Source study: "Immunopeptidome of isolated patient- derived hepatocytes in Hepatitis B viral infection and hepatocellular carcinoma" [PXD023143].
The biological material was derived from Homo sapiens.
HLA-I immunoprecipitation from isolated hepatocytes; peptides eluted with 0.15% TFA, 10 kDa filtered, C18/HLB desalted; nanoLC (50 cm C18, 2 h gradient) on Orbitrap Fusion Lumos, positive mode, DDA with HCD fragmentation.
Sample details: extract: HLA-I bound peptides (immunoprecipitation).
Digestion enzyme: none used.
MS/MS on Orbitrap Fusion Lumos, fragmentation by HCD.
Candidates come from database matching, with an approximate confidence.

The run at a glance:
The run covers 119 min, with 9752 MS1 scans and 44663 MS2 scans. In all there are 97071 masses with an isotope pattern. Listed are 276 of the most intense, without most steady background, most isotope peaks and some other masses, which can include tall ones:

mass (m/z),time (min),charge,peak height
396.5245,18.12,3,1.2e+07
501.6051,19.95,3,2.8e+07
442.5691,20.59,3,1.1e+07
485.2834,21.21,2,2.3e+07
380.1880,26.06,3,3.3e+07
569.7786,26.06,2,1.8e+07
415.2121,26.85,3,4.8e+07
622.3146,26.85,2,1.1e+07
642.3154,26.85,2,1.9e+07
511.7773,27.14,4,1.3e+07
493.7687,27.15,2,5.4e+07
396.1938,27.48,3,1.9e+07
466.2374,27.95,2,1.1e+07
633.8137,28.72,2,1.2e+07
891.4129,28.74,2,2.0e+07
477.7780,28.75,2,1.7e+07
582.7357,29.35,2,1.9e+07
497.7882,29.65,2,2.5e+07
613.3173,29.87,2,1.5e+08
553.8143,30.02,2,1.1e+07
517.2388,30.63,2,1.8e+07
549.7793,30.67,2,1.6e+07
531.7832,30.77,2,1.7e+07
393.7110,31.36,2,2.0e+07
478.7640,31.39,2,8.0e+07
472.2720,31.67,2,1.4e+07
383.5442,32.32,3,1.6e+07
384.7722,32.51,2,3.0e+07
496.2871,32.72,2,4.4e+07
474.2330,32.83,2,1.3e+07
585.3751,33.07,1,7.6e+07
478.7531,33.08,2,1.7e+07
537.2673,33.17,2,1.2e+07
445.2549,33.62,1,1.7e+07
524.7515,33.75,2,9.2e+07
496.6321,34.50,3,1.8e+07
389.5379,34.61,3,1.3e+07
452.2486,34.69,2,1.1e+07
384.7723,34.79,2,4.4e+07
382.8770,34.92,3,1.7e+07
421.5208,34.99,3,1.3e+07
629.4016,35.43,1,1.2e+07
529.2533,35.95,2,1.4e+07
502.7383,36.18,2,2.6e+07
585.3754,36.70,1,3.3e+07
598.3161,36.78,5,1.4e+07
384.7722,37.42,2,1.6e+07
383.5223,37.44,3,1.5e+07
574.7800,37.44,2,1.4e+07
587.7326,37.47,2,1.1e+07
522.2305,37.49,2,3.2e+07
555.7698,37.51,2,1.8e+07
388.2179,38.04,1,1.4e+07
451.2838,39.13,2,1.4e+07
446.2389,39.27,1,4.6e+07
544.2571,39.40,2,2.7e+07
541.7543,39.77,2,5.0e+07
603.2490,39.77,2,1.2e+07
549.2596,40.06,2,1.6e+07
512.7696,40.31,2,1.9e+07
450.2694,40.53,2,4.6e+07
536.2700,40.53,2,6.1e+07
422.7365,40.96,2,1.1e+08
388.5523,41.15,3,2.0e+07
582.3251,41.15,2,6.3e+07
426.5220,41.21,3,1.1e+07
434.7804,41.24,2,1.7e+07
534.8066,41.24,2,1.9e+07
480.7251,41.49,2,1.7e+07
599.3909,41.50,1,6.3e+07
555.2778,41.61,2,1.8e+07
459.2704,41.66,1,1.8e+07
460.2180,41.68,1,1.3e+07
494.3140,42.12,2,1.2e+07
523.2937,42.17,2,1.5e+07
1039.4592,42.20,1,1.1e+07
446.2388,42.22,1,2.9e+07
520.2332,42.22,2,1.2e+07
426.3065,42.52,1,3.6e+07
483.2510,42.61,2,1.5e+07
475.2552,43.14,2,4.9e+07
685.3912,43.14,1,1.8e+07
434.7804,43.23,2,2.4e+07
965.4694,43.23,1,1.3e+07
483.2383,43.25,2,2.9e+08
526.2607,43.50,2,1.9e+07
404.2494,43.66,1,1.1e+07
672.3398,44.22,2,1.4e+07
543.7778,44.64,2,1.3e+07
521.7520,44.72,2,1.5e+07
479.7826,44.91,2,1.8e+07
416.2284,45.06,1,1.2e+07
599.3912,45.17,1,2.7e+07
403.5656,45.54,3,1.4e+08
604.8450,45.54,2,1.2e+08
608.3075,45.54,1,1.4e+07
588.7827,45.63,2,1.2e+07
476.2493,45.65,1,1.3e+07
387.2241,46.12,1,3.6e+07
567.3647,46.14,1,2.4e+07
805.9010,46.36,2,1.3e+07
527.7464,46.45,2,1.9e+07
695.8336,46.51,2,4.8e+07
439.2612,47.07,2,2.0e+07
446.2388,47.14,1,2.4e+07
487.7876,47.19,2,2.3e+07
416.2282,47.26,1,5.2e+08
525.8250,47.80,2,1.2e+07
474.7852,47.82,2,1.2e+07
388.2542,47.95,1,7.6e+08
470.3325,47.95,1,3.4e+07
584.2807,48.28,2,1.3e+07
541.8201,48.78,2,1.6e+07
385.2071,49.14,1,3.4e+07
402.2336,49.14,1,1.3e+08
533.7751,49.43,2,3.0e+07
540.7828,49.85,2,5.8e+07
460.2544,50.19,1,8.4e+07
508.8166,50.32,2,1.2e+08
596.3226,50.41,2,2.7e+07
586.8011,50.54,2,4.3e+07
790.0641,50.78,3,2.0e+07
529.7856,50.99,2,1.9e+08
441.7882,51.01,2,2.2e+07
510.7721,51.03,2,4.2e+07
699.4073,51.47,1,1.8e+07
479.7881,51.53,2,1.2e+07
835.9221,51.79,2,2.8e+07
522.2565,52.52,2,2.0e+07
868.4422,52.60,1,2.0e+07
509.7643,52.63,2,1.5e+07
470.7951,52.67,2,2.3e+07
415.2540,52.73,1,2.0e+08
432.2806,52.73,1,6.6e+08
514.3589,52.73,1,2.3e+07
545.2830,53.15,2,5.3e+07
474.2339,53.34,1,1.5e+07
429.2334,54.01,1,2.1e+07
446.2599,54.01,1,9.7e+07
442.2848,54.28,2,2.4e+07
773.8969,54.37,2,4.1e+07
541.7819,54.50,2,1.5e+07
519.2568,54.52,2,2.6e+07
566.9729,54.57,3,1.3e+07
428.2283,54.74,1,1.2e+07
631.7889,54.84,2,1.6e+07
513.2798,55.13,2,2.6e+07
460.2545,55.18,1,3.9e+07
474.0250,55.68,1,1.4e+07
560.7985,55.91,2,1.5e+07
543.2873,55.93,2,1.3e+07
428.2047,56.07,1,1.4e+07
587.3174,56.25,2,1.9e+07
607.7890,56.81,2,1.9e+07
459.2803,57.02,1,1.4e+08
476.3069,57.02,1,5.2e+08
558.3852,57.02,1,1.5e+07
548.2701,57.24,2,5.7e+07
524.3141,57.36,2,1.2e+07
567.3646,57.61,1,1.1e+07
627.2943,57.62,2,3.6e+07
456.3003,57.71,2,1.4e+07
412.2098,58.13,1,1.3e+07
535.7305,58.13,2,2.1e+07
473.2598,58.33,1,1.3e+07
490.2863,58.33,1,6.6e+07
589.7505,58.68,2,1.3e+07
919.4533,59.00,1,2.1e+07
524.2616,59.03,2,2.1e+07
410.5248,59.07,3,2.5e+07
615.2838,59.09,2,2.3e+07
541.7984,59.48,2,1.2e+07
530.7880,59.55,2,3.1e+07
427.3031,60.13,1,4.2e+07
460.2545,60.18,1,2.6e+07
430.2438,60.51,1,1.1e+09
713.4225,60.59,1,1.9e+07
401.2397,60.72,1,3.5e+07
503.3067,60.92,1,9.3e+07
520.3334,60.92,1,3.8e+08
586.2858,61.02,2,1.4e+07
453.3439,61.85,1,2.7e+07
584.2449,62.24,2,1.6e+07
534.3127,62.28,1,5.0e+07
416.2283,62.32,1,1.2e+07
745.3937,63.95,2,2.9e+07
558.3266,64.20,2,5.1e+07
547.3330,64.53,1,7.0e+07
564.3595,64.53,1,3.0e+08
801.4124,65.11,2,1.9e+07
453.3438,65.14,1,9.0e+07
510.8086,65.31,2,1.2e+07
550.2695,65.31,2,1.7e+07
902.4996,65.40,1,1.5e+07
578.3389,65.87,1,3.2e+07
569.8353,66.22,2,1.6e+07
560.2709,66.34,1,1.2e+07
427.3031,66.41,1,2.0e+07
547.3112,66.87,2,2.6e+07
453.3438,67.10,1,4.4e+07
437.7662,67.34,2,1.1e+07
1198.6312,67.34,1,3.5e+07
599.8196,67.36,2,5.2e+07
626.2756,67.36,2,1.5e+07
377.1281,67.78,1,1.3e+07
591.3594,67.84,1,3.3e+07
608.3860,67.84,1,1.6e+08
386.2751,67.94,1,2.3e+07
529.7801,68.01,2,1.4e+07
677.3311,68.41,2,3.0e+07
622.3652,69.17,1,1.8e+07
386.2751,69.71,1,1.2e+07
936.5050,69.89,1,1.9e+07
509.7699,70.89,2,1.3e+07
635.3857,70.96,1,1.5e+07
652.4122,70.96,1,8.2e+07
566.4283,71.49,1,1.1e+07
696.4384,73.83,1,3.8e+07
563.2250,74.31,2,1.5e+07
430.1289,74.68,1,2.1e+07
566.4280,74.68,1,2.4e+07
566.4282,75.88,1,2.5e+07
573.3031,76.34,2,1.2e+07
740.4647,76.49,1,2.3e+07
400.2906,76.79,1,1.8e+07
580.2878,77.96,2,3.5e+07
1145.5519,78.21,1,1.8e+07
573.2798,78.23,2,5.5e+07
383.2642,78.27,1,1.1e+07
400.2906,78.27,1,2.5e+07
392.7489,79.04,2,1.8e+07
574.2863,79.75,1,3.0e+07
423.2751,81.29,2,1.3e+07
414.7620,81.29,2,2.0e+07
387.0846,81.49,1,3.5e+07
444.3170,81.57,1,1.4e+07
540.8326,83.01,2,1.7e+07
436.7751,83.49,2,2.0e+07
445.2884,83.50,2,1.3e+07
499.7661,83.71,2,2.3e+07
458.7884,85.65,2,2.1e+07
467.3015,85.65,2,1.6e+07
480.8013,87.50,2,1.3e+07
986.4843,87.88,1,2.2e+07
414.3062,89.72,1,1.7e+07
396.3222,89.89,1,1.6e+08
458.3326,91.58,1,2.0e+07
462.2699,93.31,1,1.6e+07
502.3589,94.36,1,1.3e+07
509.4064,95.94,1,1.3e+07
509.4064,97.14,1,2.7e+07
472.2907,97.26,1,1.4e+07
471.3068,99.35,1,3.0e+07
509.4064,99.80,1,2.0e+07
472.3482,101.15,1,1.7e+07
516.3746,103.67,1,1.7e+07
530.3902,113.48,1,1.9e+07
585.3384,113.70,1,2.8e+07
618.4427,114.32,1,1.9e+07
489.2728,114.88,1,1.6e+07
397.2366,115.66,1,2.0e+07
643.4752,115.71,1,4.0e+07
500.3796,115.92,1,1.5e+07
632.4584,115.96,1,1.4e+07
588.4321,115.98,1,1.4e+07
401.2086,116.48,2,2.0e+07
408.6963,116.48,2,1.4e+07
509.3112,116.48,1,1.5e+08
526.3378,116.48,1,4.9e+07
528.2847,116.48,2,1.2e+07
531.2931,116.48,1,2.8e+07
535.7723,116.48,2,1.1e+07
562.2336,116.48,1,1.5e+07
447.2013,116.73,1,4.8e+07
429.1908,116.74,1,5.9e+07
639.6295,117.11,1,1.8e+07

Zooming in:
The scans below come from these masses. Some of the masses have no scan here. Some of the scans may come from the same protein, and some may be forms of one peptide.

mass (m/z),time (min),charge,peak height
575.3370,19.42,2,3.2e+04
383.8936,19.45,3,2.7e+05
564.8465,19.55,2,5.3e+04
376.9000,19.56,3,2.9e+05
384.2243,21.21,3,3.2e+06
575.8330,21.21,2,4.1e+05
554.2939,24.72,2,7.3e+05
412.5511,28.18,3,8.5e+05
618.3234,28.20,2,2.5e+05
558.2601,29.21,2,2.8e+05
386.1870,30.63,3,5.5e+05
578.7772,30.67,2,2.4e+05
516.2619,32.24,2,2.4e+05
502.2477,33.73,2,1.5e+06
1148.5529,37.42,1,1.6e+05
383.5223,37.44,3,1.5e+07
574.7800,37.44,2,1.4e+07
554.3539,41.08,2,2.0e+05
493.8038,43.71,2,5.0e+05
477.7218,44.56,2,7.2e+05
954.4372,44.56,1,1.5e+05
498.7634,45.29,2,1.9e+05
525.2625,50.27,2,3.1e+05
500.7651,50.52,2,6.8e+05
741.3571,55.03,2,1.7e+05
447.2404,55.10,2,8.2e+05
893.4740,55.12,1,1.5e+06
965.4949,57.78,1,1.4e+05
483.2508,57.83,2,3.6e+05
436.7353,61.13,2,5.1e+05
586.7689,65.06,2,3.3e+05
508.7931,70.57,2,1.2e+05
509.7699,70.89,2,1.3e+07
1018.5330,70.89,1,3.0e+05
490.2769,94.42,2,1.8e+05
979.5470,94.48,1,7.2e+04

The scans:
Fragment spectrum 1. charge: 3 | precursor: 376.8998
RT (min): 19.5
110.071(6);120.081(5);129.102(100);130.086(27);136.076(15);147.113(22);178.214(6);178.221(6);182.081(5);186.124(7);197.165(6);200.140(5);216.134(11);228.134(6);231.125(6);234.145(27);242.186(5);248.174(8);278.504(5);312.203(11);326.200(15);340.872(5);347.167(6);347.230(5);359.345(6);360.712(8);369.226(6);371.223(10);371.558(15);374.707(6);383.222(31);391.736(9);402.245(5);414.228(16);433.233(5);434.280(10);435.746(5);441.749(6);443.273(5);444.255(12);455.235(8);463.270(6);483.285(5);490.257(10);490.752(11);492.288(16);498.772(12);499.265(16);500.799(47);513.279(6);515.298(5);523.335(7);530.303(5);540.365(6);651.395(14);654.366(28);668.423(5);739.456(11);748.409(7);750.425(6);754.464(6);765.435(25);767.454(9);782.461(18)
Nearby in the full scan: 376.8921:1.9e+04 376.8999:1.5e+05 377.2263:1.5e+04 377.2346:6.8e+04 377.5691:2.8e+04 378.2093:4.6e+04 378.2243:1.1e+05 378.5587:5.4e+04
Suggested sequence: KIRAAQNISK
Probability: 99%
Next best: none
Labelled peaks: 129.102 -> y1-H2O; 500.799 -> y9++; 383.222 -> b7-NH3++; 130.086 -> y1-NH3; 234.145 -> y2; 765.435 -> b7-NH3; 147.113 -> y1; 782.461 -> b7; 492.288 -> y9-NH3++; 326.200 -> b6-NH3++; 651.395 -> b6-NH3; 444.255 -> y8++; 216.134 -> y2-H2O; 371.223 -> prec-NH3+++; 391.736 -> b7++; 523.335 -> b5-NH3; 228.134 -> internal NI; 754.464 -> a7; 540.365 -> b5; 200.140 -> internal NI-CO; 435.746 -> y8-NH3++; 668.423 -> b6; 483.285 -> b9-NH3++; 347.230 -> y3; 242.186 -> b2

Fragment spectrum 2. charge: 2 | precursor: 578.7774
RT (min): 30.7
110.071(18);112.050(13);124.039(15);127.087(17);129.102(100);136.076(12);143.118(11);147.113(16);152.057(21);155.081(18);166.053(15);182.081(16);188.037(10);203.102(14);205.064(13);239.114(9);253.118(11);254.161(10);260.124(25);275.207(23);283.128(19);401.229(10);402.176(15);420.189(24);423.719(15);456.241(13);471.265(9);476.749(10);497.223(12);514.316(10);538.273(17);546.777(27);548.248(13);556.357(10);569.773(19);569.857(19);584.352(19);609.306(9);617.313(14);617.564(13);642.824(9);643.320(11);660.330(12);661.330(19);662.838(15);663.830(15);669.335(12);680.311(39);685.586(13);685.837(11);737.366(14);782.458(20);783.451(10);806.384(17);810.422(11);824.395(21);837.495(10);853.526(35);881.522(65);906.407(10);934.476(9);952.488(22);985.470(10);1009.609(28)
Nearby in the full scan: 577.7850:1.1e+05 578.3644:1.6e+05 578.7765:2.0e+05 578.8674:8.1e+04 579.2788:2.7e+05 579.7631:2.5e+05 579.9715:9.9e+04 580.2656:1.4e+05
Suggested sequence: GM[+15.9949]KYIQHTY
Probability: 99%
Next best: none
Labelled peaks: 546.777 -> prec-CH4SO++; 420.189 -> y3; 952.488 -> y7; 824.395 -> y6; 661.330 -> y5; 283.128 -> y2; 569.773 -> prec-H2O++; 110.071 -> imm. H; 806.384 -> y6-H2O; 182.081 -> y1; 402.176 -> y3-H2O; 737.366 -> b6; 205.064 -> b2; 548.248 -> y4; 136.076 -> imm. Y; 643.320 -> y5-H2O; 810.422 -> b7-CH4SO; 476.749 -> y7++; 934.476 -> y7-H2O; 609.306 -> b5

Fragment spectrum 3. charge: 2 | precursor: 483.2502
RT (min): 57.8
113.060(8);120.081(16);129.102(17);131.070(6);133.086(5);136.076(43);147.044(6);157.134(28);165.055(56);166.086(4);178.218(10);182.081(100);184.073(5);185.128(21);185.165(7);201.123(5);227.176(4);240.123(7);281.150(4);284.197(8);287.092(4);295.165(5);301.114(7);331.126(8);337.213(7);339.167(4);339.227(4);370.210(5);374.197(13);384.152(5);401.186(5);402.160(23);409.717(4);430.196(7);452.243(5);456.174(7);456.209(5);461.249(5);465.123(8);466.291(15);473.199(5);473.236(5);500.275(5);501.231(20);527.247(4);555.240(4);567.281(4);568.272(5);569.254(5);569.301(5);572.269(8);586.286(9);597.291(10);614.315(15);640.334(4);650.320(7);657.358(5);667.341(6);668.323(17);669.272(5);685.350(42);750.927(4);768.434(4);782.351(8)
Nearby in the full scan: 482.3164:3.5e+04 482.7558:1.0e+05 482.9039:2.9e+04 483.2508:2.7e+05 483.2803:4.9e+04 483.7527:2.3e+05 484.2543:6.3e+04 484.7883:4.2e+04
Suggested sequence: ALVTDNAVY
Probability: 99%
Next best: none
Labelled peaks: 182.081 -> y1; 136.076 -> imm. Y; 685.350 -> b7; 157.134 -> a2; 402.160 -> internal TDNA; 185.128 -> b2; 668.323 -> b7-NH3; 614.315 -> b6; 597.291 -> b6-NH3; 284.197 -> b3; 331.126 -> internal TDN; 301.114 -> internal DNA; 430.196 -> internal VTDN; 667.341 -> b7-H2O; 657.358 -> a7; 201.123 -> internal VT; 500.275 -> b5; 281.150 -> y2

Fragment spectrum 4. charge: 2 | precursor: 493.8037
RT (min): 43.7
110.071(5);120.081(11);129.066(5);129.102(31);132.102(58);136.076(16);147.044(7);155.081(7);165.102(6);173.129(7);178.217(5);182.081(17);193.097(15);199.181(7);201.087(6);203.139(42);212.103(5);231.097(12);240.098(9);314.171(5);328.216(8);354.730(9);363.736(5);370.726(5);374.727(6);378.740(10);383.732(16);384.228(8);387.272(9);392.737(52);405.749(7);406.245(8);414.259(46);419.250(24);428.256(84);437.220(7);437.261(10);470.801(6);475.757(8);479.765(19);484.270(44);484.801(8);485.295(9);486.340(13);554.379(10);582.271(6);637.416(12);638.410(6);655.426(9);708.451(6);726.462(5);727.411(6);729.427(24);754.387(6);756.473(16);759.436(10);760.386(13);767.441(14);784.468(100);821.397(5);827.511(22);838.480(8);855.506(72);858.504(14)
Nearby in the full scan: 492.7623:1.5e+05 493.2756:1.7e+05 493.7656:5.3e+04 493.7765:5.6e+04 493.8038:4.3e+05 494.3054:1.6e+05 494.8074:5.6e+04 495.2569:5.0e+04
Suggested sequence: KVRGLTEAL
Probability: 98%
Next best: none
Labelled peaks: 784.468 -> b7; 428.256 -> b8++; 855.506 -> b8; 132.102 -> y1; 392.737 -> b7++; 203.139 -> y2; 419.250 -> b8-H2O++; 827.511 -> a8; 383.732 -> b7-H2O++; 756.473 -> a7; 858.504 -> y8; 767.441 -> b7-NH3; 231.097 -> internal TE; 637.416 -> b6-H2O; 759.436 -> y7; 554.379 -> b5; 485.295 -> prec-NH3++; 655.426 -> b6; 384.228 -> b7-NH3++; 328.216 -> b6++; 838.480 -> b8-NH3; 484.801 -> prec-H2O++; 201.087 -> internal EA; 314.171 -> y3-H2O

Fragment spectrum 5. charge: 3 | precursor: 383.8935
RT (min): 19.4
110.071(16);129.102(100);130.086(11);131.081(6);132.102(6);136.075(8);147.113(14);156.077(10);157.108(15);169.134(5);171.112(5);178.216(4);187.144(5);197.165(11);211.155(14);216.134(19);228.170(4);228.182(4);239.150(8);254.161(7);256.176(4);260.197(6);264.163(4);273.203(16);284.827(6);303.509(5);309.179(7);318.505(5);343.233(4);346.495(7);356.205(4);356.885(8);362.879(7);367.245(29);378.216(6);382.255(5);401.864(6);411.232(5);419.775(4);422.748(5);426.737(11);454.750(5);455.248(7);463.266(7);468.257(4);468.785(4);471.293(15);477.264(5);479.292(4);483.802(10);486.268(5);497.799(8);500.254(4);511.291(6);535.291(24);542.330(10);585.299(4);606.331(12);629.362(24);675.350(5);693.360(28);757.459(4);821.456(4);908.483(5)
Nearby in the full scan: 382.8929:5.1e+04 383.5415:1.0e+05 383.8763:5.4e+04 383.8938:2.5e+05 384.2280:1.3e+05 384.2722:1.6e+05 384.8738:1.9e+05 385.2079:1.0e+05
Suggested sequence: KISKSAGAM[+15.9949]LK
Probability: 99%
Next best: none
Labelled peaks: 129.102 -> y1-H2O; 693.360 -> y7; 629.362 -> y7-CH4SO; 535.291 -> y5; 471.293 -> y5-CH4SO; 147.113 -> y1; 606.331 -> y6; 130.086 -> y1-NH3; 542.330 -> y6-CH4SO; 378.216 -> prec-NH3+++; 260.197 -> y2; 511.291 -> y10++; 908.483 -> y9; 675.350 -> y7-H2O; 422.748 -> y9-CH4SO++; 411.232 -> y8++; 454.750 -> y9++; 343.233 -> y3-CH4SO; 264.163 -> b5-NH3++; 821.456 -> y8; 757.459 -> y8-CH4SO; 479.292 -> y10-CH4SO++

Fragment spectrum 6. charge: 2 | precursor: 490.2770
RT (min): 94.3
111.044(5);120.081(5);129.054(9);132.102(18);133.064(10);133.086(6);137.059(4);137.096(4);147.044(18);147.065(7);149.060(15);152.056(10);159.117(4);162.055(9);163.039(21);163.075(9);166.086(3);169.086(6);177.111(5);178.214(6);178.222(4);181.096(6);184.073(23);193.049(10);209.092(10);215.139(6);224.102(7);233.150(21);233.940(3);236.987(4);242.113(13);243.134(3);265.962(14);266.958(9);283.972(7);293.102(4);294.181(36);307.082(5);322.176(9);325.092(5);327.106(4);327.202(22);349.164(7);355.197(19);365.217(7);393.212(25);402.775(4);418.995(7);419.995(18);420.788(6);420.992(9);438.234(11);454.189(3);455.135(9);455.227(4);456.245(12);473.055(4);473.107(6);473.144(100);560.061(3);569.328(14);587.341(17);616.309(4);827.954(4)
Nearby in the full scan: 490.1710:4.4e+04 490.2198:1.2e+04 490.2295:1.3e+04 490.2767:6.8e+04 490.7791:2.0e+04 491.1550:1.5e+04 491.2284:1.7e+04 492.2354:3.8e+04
Suggested sequence: [-17.0265]-QPLAPSGLTL
Probability: 99%
Next best: none
Labelled peaks: 294.181 -> a3; 393.212 -> b4; 233.150 -> y2; 355.197 -> internal PSGL; 132.102 -> y1; 587.341 -> y6; 569.328 -> y6-H2O; 242.113 -> internal PSG; 456.245 -> internal PSGLT; 209.092 -> b2; 322.176 -> b3; 365.217 -> a4; 224.102 -> internal PSG-H2O; 215.139 -> y2-H2O; 181.096 -> a2; 616.309 -> b7-H2O

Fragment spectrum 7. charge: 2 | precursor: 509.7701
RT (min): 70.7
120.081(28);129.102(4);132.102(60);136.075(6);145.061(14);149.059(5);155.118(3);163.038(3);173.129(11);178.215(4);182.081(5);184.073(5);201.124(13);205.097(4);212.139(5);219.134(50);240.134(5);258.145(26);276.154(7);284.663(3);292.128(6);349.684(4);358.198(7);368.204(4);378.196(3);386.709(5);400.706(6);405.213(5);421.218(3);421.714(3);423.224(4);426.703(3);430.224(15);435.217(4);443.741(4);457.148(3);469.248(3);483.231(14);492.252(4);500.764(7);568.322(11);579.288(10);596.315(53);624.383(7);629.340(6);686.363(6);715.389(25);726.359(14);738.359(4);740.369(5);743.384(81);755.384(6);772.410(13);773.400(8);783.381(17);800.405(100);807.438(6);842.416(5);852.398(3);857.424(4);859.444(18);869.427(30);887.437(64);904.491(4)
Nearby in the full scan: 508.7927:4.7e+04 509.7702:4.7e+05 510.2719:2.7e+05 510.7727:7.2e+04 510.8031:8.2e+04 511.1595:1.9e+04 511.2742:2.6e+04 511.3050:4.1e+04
Suggested sequence: NPRDLFGSL
Probability: 99%
Next best: none
Labelled peaks: 800.405 -> b7; 743.384 -> b6; 887.437 -> b8; 132.102 -> y1; 596.315 -> b5; 219.134 -> y2; 869.427 -> b8-H2O; 120.081 -> imm. F; 258.145 -> y3-H2O; 715.389 -> a6; 859.444 -> a8; 783.381 -> b7-NH3; 726.359 -> b6-NH3; 145.061 -> internal GS; 483.231 -> b4; 772.410 -> a7; 201.124 -> y2-H2O; 568.322 -> a5; 579.288 -> b5-NH3; 500.764 -> prec-H2O++; 276.154 -> y3; 686.363 -> internal PRDLFG; 400.706 -> b7++; 629.340 -> internal PRDLF; 292.128 -> internal FGS; 807.438 -> y7; 405.213 -> y4-H2O; 205.097 -> internal FG; 443.741 -> y8-H2O++; 435.217 -> b8-H2O++; 368.204 -> b3; 904.491 -> y8; 423.224 -> y4

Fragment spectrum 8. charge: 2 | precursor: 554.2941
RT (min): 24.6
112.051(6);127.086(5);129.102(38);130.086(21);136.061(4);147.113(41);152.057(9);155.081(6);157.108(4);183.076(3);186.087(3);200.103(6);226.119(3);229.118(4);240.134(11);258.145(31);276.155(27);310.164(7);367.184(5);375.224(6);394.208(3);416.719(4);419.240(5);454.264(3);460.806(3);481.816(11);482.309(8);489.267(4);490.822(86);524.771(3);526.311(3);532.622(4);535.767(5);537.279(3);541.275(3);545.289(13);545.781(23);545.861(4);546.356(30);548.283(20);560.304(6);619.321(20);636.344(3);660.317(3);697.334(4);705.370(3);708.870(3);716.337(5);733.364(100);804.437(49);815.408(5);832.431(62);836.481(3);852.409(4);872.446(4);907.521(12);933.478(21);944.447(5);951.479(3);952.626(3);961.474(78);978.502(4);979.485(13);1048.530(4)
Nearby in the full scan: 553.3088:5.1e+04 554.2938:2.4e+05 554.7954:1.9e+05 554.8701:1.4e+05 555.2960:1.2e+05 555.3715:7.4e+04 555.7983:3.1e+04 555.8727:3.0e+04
Suggested sequence: RVYEANVEK
Probability: 99%
Next best: none
Labelled peaks: 733.364 -> b6; 961.474 -> b8; 832.431 -> b7; 804.437 -> a7; 147.113 -> y1; 129.102 -> y1-H2O; 258.145 -> y2-H2O; 276.155 -> y2; 545.781 -> prec-NH3++; 130.086 -> y1-NH3; 933.478 -> a8; 548.283 -> b4; 619.321 -> b5; 545.289 -> prec-H2O++; 310.164 -> b5++; 560.304 -> y5; 375.224 -> y3; 367.184 -> b6++; 419.240 -> b3; 716.337 -> b6-NH3; 944.447 -> b8-NH3; 815.408 -> b7-NH3; 852.409 -> y7; 416.719 -> b7++; 489.267 -> y4; 229.118 -> internal VE; 951.479 -> y8; 186.087 -> internal AN; 705.370 -> a6

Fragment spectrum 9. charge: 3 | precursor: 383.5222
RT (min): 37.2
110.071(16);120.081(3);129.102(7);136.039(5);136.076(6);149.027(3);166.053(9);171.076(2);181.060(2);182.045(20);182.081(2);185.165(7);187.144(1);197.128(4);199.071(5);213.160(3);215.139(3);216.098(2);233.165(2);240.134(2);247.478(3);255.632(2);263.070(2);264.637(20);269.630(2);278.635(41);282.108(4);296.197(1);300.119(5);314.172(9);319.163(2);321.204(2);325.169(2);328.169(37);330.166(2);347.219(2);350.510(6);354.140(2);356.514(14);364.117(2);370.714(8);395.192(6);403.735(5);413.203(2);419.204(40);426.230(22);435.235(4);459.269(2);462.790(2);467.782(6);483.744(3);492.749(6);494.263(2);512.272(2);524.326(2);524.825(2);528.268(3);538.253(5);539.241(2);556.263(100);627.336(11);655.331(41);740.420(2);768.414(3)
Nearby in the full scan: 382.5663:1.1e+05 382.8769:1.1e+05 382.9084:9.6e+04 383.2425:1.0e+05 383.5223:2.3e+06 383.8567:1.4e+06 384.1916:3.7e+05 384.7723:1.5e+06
Suggested sequence: RFDHVITNM[+15.9949]
Probability: 99%
Next best: none
Labelled peaks: 556.263 -> b4; 278.635 -> b4++; 655.331 -> b5; 419.204 -> b3; 328.169 -> b5++; 426.230 -> b7-H2O++; 110.071 -> imm. H; 627.336 -> a5; 166.053 -> y1; 185.165 -> internal VI-CO; 538.253 -> b4-H2O; 435.235 -> b7++; 197.128 -> internal IT-H2O; 483.744 -> b8-NH3++; 768.414 -> b6; 215.139 -> internal IT; 213.160 -> internal VI; 120.081 -> imm. F; 528.268 -> a4; 539.241 -> b4-NH3; 269.630 -> b4-H2O++; 263.070 -> y2-NH3; 319.163 -> b5-H2O++; 216.098 -> y2-CH4SO; 740.420 -> a6; 364.117 -> y3-NH3; 187.144 -> internal IT-CO

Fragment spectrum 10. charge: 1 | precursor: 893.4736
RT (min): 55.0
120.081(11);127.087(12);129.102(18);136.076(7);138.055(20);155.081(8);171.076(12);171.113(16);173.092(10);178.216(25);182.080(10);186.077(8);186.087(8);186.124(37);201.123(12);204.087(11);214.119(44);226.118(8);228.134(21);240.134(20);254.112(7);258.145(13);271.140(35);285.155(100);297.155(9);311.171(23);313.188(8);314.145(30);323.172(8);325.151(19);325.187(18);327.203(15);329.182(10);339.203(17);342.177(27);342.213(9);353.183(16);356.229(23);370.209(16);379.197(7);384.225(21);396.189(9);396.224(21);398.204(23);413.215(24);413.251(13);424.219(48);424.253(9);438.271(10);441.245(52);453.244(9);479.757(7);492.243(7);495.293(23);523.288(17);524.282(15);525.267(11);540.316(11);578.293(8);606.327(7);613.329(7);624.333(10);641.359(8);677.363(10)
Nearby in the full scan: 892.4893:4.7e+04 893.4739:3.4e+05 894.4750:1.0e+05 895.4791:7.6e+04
Suggested sequence: AVNVGVTAY
Probability: 99%
Next best: none
Labelled peaks: 285.155 -> b3; 441.245 -> b5; 424.219 -> b5-NH3; 271.140 -> internal NVG; 356.229 -> a4; 384.225 -> b4; 240.134 -> internal GVT-H2O; 523.288 -> b6-NH3; 171.113 -> b2; 370.209 -> internal VNVG; 413.251 -> a5; 258.145 -> internal GVT; 540.316 -> b6; 182.080 -> y1; 329.182 -> internal GVTA; 624.333 -> b7-NH3; 641.359 -> b7; 313.188 -> internal VNV; 136.076 -> imm. Y; 492.243 -> y5-H2O

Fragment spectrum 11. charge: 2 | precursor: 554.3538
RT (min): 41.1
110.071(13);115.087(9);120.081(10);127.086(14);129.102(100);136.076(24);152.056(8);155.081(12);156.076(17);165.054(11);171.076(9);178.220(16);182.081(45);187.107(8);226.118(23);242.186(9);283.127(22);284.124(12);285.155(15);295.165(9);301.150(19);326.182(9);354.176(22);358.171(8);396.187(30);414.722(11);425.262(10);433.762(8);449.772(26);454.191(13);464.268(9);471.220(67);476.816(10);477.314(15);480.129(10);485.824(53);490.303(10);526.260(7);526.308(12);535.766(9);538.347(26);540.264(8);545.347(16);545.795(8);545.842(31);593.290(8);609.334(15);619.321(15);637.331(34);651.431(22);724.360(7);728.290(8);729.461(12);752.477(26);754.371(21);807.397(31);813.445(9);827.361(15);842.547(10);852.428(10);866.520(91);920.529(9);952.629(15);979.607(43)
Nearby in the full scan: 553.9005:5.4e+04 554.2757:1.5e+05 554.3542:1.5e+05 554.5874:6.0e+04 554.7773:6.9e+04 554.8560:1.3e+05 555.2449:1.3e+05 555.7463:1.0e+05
Suggested sequence: KLNTLILRH
Probability: 99%
Next best: none
Labelled peaks: 866.520 -> y7; 979.607 -> y8; 545.842 -> prec-NH3++; 538.347 -> y4; 752.477 -> y6; 651.431 -> y5; 156.076 -> y1; 545.347 -> prec-H2O++; 952.629 -> b8; 110.071 -> imm. H; 425.262 -> y3; 476.816 -> b8++; 490.303 -> y8++; 242.186 -> b2; 433.762 -> y7++

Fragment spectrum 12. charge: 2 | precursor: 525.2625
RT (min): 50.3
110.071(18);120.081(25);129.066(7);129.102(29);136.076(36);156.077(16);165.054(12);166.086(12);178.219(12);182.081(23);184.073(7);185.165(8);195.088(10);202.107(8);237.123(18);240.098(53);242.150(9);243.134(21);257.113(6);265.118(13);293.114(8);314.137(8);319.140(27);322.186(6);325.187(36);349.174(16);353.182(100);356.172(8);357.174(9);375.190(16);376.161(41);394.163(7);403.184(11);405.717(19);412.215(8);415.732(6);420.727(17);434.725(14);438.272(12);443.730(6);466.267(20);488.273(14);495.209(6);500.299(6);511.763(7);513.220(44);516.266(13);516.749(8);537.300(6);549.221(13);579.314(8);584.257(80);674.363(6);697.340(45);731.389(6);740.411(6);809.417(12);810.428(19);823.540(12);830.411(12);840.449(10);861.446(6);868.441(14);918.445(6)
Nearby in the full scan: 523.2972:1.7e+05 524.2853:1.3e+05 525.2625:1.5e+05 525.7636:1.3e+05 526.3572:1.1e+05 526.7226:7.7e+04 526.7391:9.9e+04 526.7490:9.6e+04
Suggested sequence: [-17.0265]-QQLLAHGHY
Probability: 99%
Next best: none
Labelled peaks: 353.182 -> b3; 584.257 -> y5; 240.098 -> b2; 697.340 -> y6; 513.220 -> y4; 376.161 -> y3; 136.076 -> imm. Y; 325.187 -> a3; 319.140 -> y2; 182.081 -> y1; 466.267 -> b4; 405.717 -> y7++; 810.428 -> y7; 110.071 -> imm. H; 349.174 -> y6++; 868.441 -> b8; 434.725 -> b8++; 438.272 -> a4; 403.184 -> internal AHGH; 195.088 -> internal HG; 840.449 -> a8; 242.150 -> internal QL; 516.749 -> prec-NH3++; 257.113 -> y4++; 674.363 -> b6; 495.209 -> y4-H2O; 322.186 -> internal LAH; 731.389 -> b7; 537.300 -> b5

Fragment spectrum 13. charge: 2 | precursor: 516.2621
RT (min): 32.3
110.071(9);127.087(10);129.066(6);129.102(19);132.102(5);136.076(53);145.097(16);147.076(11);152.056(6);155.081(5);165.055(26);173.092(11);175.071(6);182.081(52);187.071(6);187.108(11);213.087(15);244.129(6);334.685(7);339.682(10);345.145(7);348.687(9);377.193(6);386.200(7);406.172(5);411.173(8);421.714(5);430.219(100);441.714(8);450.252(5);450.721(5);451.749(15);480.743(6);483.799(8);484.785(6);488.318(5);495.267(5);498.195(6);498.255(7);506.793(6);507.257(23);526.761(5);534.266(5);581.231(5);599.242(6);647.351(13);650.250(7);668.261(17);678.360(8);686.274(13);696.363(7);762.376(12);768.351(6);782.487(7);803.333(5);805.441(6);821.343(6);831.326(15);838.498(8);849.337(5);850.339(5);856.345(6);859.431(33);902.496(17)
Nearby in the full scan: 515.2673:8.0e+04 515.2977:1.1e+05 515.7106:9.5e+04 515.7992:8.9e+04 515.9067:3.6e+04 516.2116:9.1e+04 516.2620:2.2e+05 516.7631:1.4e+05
Suggested sequence: ATPDIKSHY
Probability: 99%
Next best: none
Labelled peaks: 430.219 -> y7++; 136.076 -> imm. Y; 182.081 -> y1; 859.431 -> y7; 507.257 -> prec-H2O++; 145.097 -> a2; 213.087 -> internal PD; 647.351 -> y5; 762.376 -> y6; 173.092 -> b2; 110.071 -> imm. H; 678.360 -> internal PDIKSH; 498.255 -> b5; 480.743 -> y8++; 155.081 -> b2-H2O; 406.172 -> y3; 534.266 -> y4
Probable second peptide in the scan: SSDAHTSYY [z=2] - 175.071 -> b2; 345.145 -> y2; 498.195 -> b5; 599.242 -> b6; 686.274 -> b7; 849.337 -> b8; 856.345 -> y7

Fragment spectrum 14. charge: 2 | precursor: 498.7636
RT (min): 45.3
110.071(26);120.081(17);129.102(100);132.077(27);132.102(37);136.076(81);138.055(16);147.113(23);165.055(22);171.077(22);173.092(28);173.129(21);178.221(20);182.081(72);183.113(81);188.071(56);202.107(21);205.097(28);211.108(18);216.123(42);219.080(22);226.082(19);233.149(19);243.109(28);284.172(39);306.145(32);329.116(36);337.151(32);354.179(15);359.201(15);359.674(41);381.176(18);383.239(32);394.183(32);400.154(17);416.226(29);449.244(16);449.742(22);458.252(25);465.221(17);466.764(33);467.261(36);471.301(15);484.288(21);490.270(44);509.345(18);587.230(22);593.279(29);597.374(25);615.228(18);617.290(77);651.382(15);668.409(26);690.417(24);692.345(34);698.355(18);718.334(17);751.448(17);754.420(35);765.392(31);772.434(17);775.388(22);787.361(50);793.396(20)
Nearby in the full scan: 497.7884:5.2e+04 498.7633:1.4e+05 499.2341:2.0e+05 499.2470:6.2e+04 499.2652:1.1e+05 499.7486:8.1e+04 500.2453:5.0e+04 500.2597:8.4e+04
Suggested sequence: NQKLIAM[+15.9949]Y
Probability: 99%
Next best: none
Labelled peaks: 136.076 -> imm. Y; 182.081 -> y1; 329.116 -> y2; 467.261 -> b4-NH3; 754.420 -> y6; 466.764 -> prec-CH4SO++; 243.109 -> b2; 668.409 -> b6; 597.374 -> b5; 690.417 -> y6-CH4SO; 484.288 -> b4; 226.082 -> b2-NH3; 400.154 -> y3; 751.448 -> b7-CH4SO; 651.382 -> b6-NH3; 354.179 -> b3-NH3

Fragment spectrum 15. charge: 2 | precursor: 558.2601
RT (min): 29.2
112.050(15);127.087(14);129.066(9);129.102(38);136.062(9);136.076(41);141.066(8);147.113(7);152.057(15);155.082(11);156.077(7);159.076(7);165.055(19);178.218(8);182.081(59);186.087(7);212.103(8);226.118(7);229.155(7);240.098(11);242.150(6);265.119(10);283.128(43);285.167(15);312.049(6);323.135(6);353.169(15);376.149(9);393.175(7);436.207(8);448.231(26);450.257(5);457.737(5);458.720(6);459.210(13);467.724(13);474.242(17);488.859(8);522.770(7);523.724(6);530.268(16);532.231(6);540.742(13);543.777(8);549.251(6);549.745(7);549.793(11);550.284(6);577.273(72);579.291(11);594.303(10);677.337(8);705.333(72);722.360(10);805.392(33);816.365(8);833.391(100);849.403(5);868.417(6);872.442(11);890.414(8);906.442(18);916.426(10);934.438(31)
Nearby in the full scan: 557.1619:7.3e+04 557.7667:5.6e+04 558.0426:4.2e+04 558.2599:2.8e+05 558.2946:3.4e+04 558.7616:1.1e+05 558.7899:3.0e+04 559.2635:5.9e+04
Suggested sequence: RQYEQQTY
Probability: 99%
Next best: none
Labelled peaks: 833.391 -> b6; 577.273 -> b4; 705.333 -> b5; 182.081 -> y1; 283.128 -> y2; 136.076 -> imm. Y; 805.392 -> a6; 934.438 -> b7; 448.231 -> b3; 906.442 -> a7; 285.167 -> b2; 353.169 -> b5++; 467.724 -> b7++; 459.210 -> b7-NH3++; 265.119 -> y2-H2O; 916.426 -> b7-H2O; 816.365 -> b6-NH3; 677.337 -> a5; 549.745 -> prec-NH3++; 393.175 -> y3-H2O; 458.720 -> b7-H2O++; 549.251 -> prec-H2O++

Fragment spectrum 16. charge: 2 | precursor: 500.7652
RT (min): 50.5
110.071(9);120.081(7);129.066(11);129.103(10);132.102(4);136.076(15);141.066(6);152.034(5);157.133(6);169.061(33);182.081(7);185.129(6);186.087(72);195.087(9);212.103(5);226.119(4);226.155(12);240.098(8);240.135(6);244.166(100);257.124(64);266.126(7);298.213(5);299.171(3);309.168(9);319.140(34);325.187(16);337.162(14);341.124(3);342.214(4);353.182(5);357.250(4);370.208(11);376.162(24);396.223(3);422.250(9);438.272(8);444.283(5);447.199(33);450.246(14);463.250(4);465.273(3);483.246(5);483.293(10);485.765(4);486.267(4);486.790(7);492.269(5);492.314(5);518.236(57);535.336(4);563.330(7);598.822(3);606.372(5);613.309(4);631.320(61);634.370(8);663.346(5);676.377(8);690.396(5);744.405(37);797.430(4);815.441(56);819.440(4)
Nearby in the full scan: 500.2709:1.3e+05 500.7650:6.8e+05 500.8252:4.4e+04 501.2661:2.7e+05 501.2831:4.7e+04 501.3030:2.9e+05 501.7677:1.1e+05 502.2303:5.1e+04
Suggested sequence: GQALLAAGHY
Probability: 99%
Next best: none
Labelled peaks: 186.087 -> b2; 257.124 -> b3; 631.320 -> y6; 518.236 -> y5; 815.441 -> y8; 744.405 -> y7; 319.140 -> y2; 169.061 -> b2-NH3; 447.199 -> y4; 376.162 -> y3; 136.076 -> imm. Y; 337.162 -> internal AAGH; 370.208 -> b4; 129.066 -> internal AG; 483.293 -> b5; 195.087 -> internal GH; 110.071 -> imm. H; 240.098 -> b3-NH3; 266.126 -> internal AGH; 182.081 -> y1; 185.129 -> internal AL; 157.133 -> internal AL-CO; 353.182 -> b4-NH3; 298.213 -> internal ALL; 819.440 -> b9; 342.214 -> a4

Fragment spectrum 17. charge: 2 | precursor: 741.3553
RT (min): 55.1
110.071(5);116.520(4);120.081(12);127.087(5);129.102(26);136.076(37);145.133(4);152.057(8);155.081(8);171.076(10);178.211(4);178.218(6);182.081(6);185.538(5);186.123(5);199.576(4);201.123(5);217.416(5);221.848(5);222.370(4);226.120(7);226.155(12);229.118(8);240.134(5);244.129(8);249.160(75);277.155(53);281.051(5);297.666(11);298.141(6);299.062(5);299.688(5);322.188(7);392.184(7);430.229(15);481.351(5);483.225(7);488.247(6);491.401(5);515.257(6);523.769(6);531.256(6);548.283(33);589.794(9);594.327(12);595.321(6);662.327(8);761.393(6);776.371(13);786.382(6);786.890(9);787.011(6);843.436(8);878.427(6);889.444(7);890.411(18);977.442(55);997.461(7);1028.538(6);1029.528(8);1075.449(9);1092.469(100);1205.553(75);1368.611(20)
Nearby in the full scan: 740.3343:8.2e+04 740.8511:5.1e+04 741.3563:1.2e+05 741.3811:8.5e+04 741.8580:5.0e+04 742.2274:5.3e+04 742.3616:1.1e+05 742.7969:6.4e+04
Suggested sequence: IYIDSNNNPERF
Probability: 99%
Next best: none
Labelled peaks: 1092.469 -> y9; 1205.553 -> y10; 249.160 -> a2; 977.442 -> y8; 277.155 -> b2; 136.076 -> imm. Y; 548.283 -> y4; 1368.611 -> y11; 890.411 -> y7; 776.371 -> y6; 120.081 -> imm. F; 1075.449 -> y9-NH3; 229.118 -> internal ID; 662.327 -> y5; 392.184 -> internal YID; 322.188 -> y2; 531.256 -> y4-NH3; 201.123 -> internal ID-CO

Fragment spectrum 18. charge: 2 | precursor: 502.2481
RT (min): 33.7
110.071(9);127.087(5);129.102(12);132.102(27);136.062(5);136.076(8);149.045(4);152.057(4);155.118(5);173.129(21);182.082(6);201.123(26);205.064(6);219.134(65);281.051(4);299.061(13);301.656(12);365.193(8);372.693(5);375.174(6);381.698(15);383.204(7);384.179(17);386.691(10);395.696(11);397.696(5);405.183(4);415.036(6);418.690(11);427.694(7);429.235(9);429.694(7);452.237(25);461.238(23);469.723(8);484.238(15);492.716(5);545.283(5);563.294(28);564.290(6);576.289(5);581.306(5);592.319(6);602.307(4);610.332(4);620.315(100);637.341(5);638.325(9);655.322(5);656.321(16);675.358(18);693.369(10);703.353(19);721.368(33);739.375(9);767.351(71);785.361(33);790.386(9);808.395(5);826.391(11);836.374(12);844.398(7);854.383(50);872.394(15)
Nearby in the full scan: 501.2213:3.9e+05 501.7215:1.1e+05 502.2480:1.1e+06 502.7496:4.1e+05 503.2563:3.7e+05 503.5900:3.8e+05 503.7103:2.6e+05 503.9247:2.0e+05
Suggested sequence: EPRPTGM[+15.9949]SL
Probability: 95%
Next best: none
Labelled peaks: 620.315 -> b6-H2O; 767.351 -> b7-H2O; 219.134 -> y2; 854.383 -> b8-H2O; 785.361 -> b7; 721.368 -> b7-CH4SO; 563.294 -> b5-H2O; 132.102 -> y1; 201.123 -> y2-H2O; 384.179 -> b7-H2O++; 656.321 -> internal PRPTGM[+15.9949]; 872.394 -> b8; 638.325 -> b6; 365.193 -> b3-H2O; 427.694 -> b8-H2O++; 383.204 -> b3; 844.398 -> a8; 205.064 -> internal GM[+15.9949]; 808.395 -> b8-CH4SO; 581.306 -> b5; 610.332 -> a6; 405.183 -> y4-H2O

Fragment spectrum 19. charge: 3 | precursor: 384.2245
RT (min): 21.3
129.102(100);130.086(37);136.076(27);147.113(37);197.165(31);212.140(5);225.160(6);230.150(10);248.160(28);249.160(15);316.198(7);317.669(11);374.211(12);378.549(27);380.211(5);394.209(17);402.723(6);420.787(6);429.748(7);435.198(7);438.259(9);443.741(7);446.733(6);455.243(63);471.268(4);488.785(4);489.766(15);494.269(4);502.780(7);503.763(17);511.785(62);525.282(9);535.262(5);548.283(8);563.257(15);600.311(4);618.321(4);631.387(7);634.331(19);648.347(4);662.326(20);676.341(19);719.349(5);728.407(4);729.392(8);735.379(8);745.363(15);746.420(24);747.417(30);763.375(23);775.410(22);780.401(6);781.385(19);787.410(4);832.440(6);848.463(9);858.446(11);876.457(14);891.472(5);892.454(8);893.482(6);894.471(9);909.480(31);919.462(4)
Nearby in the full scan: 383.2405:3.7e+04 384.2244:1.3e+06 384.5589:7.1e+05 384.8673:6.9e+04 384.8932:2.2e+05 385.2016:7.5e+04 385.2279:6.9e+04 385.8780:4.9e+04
Suggested sequence: KIYDRQVTK
Probability: 99%
Next best: none
Labelled peaks: 129.102 -> y1-H2O; 455.243 -> y7++; 511.785 -> y8++; 130.086 -> y1-NH3; 147.113 -> y1; 909.480 -> y7; 248.160 -> y2; 136.076 -> imm. Y; 378.549 -> prec-NH3+++; 746.420 -> y6; 394.209 -> b6-NH3++; 563.257 -> internal YDRQ; 230.150 -> y2-H2O; 548.283 -> internal IYDR; 729.392 -> y6-NH3; 892.454 -> y7-NH3; 631.387 -> y5; 435.198 -> internal YDR; 443.741 -> b7-NH3++; 502.780 -> b8++; 316.198 -> y5++; 225.160 -> b2-NH3; 402.723 -> b6++; 446.733 -> y7-NH3++; 891.472 -> y7-H2O; 728.407 -> y6-H2O; 787.410 -> b6-NH3; 494.269 -> b8-NH3++

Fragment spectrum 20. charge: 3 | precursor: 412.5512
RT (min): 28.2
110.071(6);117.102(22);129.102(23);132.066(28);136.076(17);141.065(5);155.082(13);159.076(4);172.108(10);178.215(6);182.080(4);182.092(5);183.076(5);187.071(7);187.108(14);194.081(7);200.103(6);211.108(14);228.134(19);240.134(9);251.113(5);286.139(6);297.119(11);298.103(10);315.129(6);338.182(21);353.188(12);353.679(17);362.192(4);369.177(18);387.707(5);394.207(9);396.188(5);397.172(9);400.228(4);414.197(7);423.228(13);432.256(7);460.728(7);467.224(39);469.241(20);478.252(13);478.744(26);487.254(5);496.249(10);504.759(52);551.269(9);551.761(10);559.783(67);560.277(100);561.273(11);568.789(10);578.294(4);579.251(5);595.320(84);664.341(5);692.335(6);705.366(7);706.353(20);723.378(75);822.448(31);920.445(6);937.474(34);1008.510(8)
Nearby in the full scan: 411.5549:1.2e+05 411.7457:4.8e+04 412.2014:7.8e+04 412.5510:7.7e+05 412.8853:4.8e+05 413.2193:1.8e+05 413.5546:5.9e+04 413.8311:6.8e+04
Suggested sequence: VQADVQKERY
Probability: 99%
Next best: none
Labelled peaks: 560.277 -> y9-NH3++; 595.320 -> y4; 723.378 -> y5; 559.783 -> y9-H2O++; 504.759 -> y8++; 467.224 -> y3; 937.474 -> y7; 822.448 -> y6; 338.182 -> y2; 469.241 -> y7++; 706.353 -> y5-NH3; 228.134 -> b2; 136.076 -> imm. Y; 353.679 -> y5-NH3++; 211.108 -> b2-NH3; 353.188 -> y5-H2O++; 172.108 -> internal QA-CO; 568.789 -> y9++; 397.172 -> b4-NH3; 1008.510 -> y8; 705.366 -> y5-H2O; 187.071 -> internal AD; 414.197 -> b4; 460.728 -> y7-NH3++; 200.103 -> internal QA; 920.445 -> y7-NH3; 286.139 -> internal ADV; 315.129 -> internal QAD; 396.188 -> b4-H2O; 578.294 -> y4-NH3; 159.076 -> internal AD-CO; 362.192 -> y5++; 182.080 -> y1

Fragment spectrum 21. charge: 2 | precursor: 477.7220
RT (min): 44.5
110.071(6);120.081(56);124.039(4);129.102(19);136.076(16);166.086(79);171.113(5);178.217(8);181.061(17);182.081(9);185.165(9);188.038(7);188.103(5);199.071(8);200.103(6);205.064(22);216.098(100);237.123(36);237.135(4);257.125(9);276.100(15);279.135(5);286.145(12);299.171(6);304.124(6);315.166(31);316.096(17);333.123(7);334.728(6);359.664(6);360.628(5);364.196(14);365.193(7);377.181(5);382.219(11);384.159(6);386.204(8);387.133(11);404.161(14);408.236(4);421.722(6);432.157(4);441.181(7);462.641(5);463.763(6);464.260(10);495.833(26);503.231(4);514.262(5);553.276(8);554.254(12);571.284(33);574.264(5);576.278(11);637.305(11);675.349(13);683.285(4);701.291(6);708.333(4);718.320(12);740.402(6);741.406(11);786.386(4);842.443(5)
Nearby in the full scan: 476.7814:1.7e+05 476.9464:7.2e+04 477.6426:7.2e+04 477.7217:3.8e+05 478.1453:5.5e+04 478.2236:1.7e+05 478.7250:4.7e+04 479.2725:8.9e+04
Suggested sequence: SQVAQGM[+15.9949]AF
Probability: 99%
Next best: none
Labelled peaks: 216.098 -> b2; 166.086 -> y1; 120.081 -> imm. F; 237.123 -> y2; 571.284 -> b6; 315.166 -> b3; 205.064 -> internal GM[+15.9949]; 276.100 -> internal GM[+15.9949]A; 404.161 -> internal AQGM[+15.9949]; 675.349 -> y7-CH4SO; 718.320 -> b7; 554.254 -> b6-NH3; 576.278 -> y6-CH4SO; 257.125 -> internal AQG; 553.276 -> b6-H2O; 199.071 -> b2-NH3; 386.204 -> b4; 441.181 -> y4; 333.123 -> internal QGM[+15.9949]; 701.291 -> b7-NH3; 200.103 -> internal AQ; 299.171 -> internal QVA; 384.159 -> y3; 171.113 -> internal VA; 377.181 -> y4-CH4SO; 514.262 -> b5; 188.103 -> a2

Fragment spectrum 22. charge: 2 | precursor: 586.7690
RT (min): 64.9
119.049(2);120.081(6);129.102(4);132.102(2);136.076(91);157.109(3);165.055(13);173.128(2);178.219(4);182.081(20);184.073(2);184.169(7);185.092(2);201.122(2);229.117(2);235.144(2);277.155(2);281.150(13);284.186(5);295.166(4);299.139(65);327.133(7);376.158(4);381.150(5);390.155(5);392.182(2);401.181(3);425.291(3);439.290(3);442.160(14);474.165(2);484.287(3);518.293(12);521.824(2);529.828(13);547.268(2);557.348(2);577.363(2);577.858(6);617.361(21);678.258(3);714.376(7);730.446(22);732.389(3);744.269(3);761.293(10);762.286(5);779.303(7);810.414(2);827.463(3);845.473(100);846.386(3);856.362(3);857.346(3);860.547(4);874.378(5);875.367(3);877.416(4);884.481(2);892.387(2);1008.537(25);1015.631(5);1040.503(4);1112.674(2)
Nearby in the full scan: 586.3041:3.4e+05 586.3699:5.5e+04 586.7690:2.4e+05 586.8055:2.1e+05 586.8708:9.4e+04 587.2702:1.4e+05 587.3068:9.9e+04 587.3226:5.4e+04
Suggested sequence: WTEM[+15.9949]NTIVY
Probability: 99%
Next best: none
Labelled peaks: 136.076 -> imm. Y; 182.081 -> y1; 281.150 -> y2; 761.293 -> b6-H2O; 779.303 -> b6; 874.378 -> b7-H2O; 678.258 -> b5; 875.367 -> b7-NH3; 892.387 -> b7

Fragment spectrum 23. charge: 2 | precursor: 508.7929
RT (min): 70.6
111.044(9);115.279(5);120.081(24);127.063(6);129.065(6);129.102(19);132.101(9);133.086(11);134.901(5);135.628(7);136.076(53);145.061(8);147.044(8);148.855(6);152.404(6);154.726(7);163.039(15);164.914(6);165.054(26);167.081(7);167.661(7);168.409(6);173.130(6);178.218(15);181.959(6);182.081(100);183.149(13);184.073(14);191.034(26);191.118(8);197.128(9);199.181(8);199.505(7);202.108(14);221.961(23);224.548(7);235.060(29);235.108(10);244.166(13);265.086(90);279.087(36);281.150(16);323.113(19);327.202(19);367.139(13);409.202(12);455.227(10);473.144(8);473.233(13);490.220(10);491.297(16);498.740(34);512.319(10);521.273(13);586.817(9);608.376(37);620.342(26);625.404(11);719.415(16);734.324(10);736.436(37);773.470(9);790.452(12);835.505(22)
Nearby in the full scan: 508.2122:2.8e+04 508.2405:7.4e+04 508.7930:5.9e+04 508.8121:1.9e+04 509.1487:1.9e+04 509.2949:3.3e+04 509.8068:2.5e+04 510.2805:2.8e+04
Suggested sequence: QPGVLIQVY
Probability: 55%
Next best: none
Labelled peaks: 182.081 -> y1; 136.076 -> imm. Y; 736.436 -> b7; 608.376 -> b6; 835.505 -> b8; 281.150 -> y2; 719.415 -> b7-NH3

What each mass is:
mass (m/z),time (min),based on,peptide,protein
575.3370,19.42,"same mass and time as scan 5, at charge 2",KISKSAGAM[+15.9949]LK,ECPAS
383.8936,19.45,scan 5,KISKSAGAM[+15.9949]LK,ECPAS
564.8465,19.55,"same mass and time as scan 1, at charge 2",KIRAAQNISK,PHB2
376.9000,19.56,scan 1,KIRAAQNISK,PHB2
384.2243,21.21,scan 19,KIYDRQVTK,ATRX
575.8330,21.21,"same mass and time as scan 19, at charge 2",KIYDRQVTK,ATRX
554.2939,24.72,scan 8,RVYEANVEK,ACAP2
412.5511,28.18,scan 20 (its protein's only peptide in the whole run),VQADVQKERY,RNF19A (rests on one peptide)
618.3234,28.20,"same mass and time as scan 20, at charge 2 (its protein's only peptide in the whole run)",VQADVQKERY,RNF19A (rests on one peptide)
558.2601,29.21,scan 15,RQYEQQTY,EIF3L
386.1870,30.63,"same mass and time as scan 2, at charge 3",GM[+15.9949]KYIQHTY,ARHGDIA
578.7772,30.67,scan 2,GM[+15.9949]KYIQHTY,ARHGDIA
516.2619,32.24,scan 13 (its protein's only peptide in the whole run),ATPDIKSHY,CIB1 (rests on one peptide)
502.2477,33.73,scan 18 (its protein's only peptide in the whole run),EPRPTGM[+15.9949]SL,CCDC117 (rests on one peptide)
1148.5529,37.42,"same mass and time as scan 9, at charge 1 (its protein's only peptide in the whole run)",RFDHVITNM[+15.9949],C1QB (rests on one peptide)
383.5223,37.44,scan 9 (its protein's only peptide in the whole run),RFDHVITNM[+15.9949],C1QB (rests on one peptide)
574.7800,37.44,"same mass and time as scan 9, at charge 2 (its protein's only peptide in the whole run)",RFDHVITNM[+15.9949],C1QB (rests on one peptide)
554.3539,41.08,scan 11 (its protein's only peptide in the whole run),KLNTLILRH,AMIGO2 (rests on one peptide)
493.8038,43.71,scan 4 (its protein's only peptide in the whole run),KVRGLTEAL,CROCC (rests on one peptide)
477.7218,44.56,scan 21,SQVAQGM[+15.9949]AF,CSF1R
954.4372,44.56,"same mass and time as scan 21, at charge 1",SQVAQGM[+15.9949]AF,CSF1R
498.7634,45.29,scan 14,NQKLIAM[+15.9949]Y,WDR11
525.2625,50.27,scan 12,[-17.0265]-QQLLAHGHY,SPTAN1
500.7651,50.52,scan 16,GQALLAAGHY,SPTAN1
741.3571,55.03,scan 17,IYIDSNNNPERF,CLTC
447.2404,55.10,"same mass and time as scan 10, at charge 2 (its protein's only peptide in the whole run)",AVNVGVTAY,SPART (rests on one peptide)
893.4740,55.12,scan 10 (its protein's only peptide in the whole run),AVNVGVTAY,SPART (rests on one peptide)
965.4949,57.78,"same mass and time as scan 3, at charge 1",ALVTDNAVY,CLTC
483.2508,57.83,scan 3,ALVTDNAVY,CLTC
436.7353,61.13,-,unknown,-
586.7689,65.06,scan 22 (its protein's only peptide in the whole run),WTEM[+15.9949]NTIVY,CHD8 (rests on one peptide)
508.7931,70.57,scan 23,QPGVLIQVY (uncertain),"HSPA8 (or a close relative), if the peptide is right"
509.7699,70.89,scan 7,NPRDLFGSL,CIDEB
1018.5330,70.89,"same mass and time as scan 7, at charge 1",NPRDLFGSL,CIDEB
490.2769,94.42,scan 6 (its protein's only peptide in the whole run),[-17.0265]-QPLAPSGLTL,RHBDD2 (rests on one peptide)
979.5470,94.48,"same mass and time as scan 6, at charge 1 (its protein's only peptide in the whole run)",[-17.0265]-QPLAPSGLTL,RHBDD2 (rests on one peptide)

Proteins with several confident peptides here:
- Scans 3 and 17: 2 peptides of Clathrin heavy chain 1 (CLTC, Q00610). These scans cover residues 120-128 and 882-893 of its 1675 residues.
- Scans 12 and 16: 2 peptides of Spectrin alpha chain, non-erythrocytic 1 (SPTAN1, Q13813). These scans cover residues 424-433 and 1403-1411 of its 2472 residues.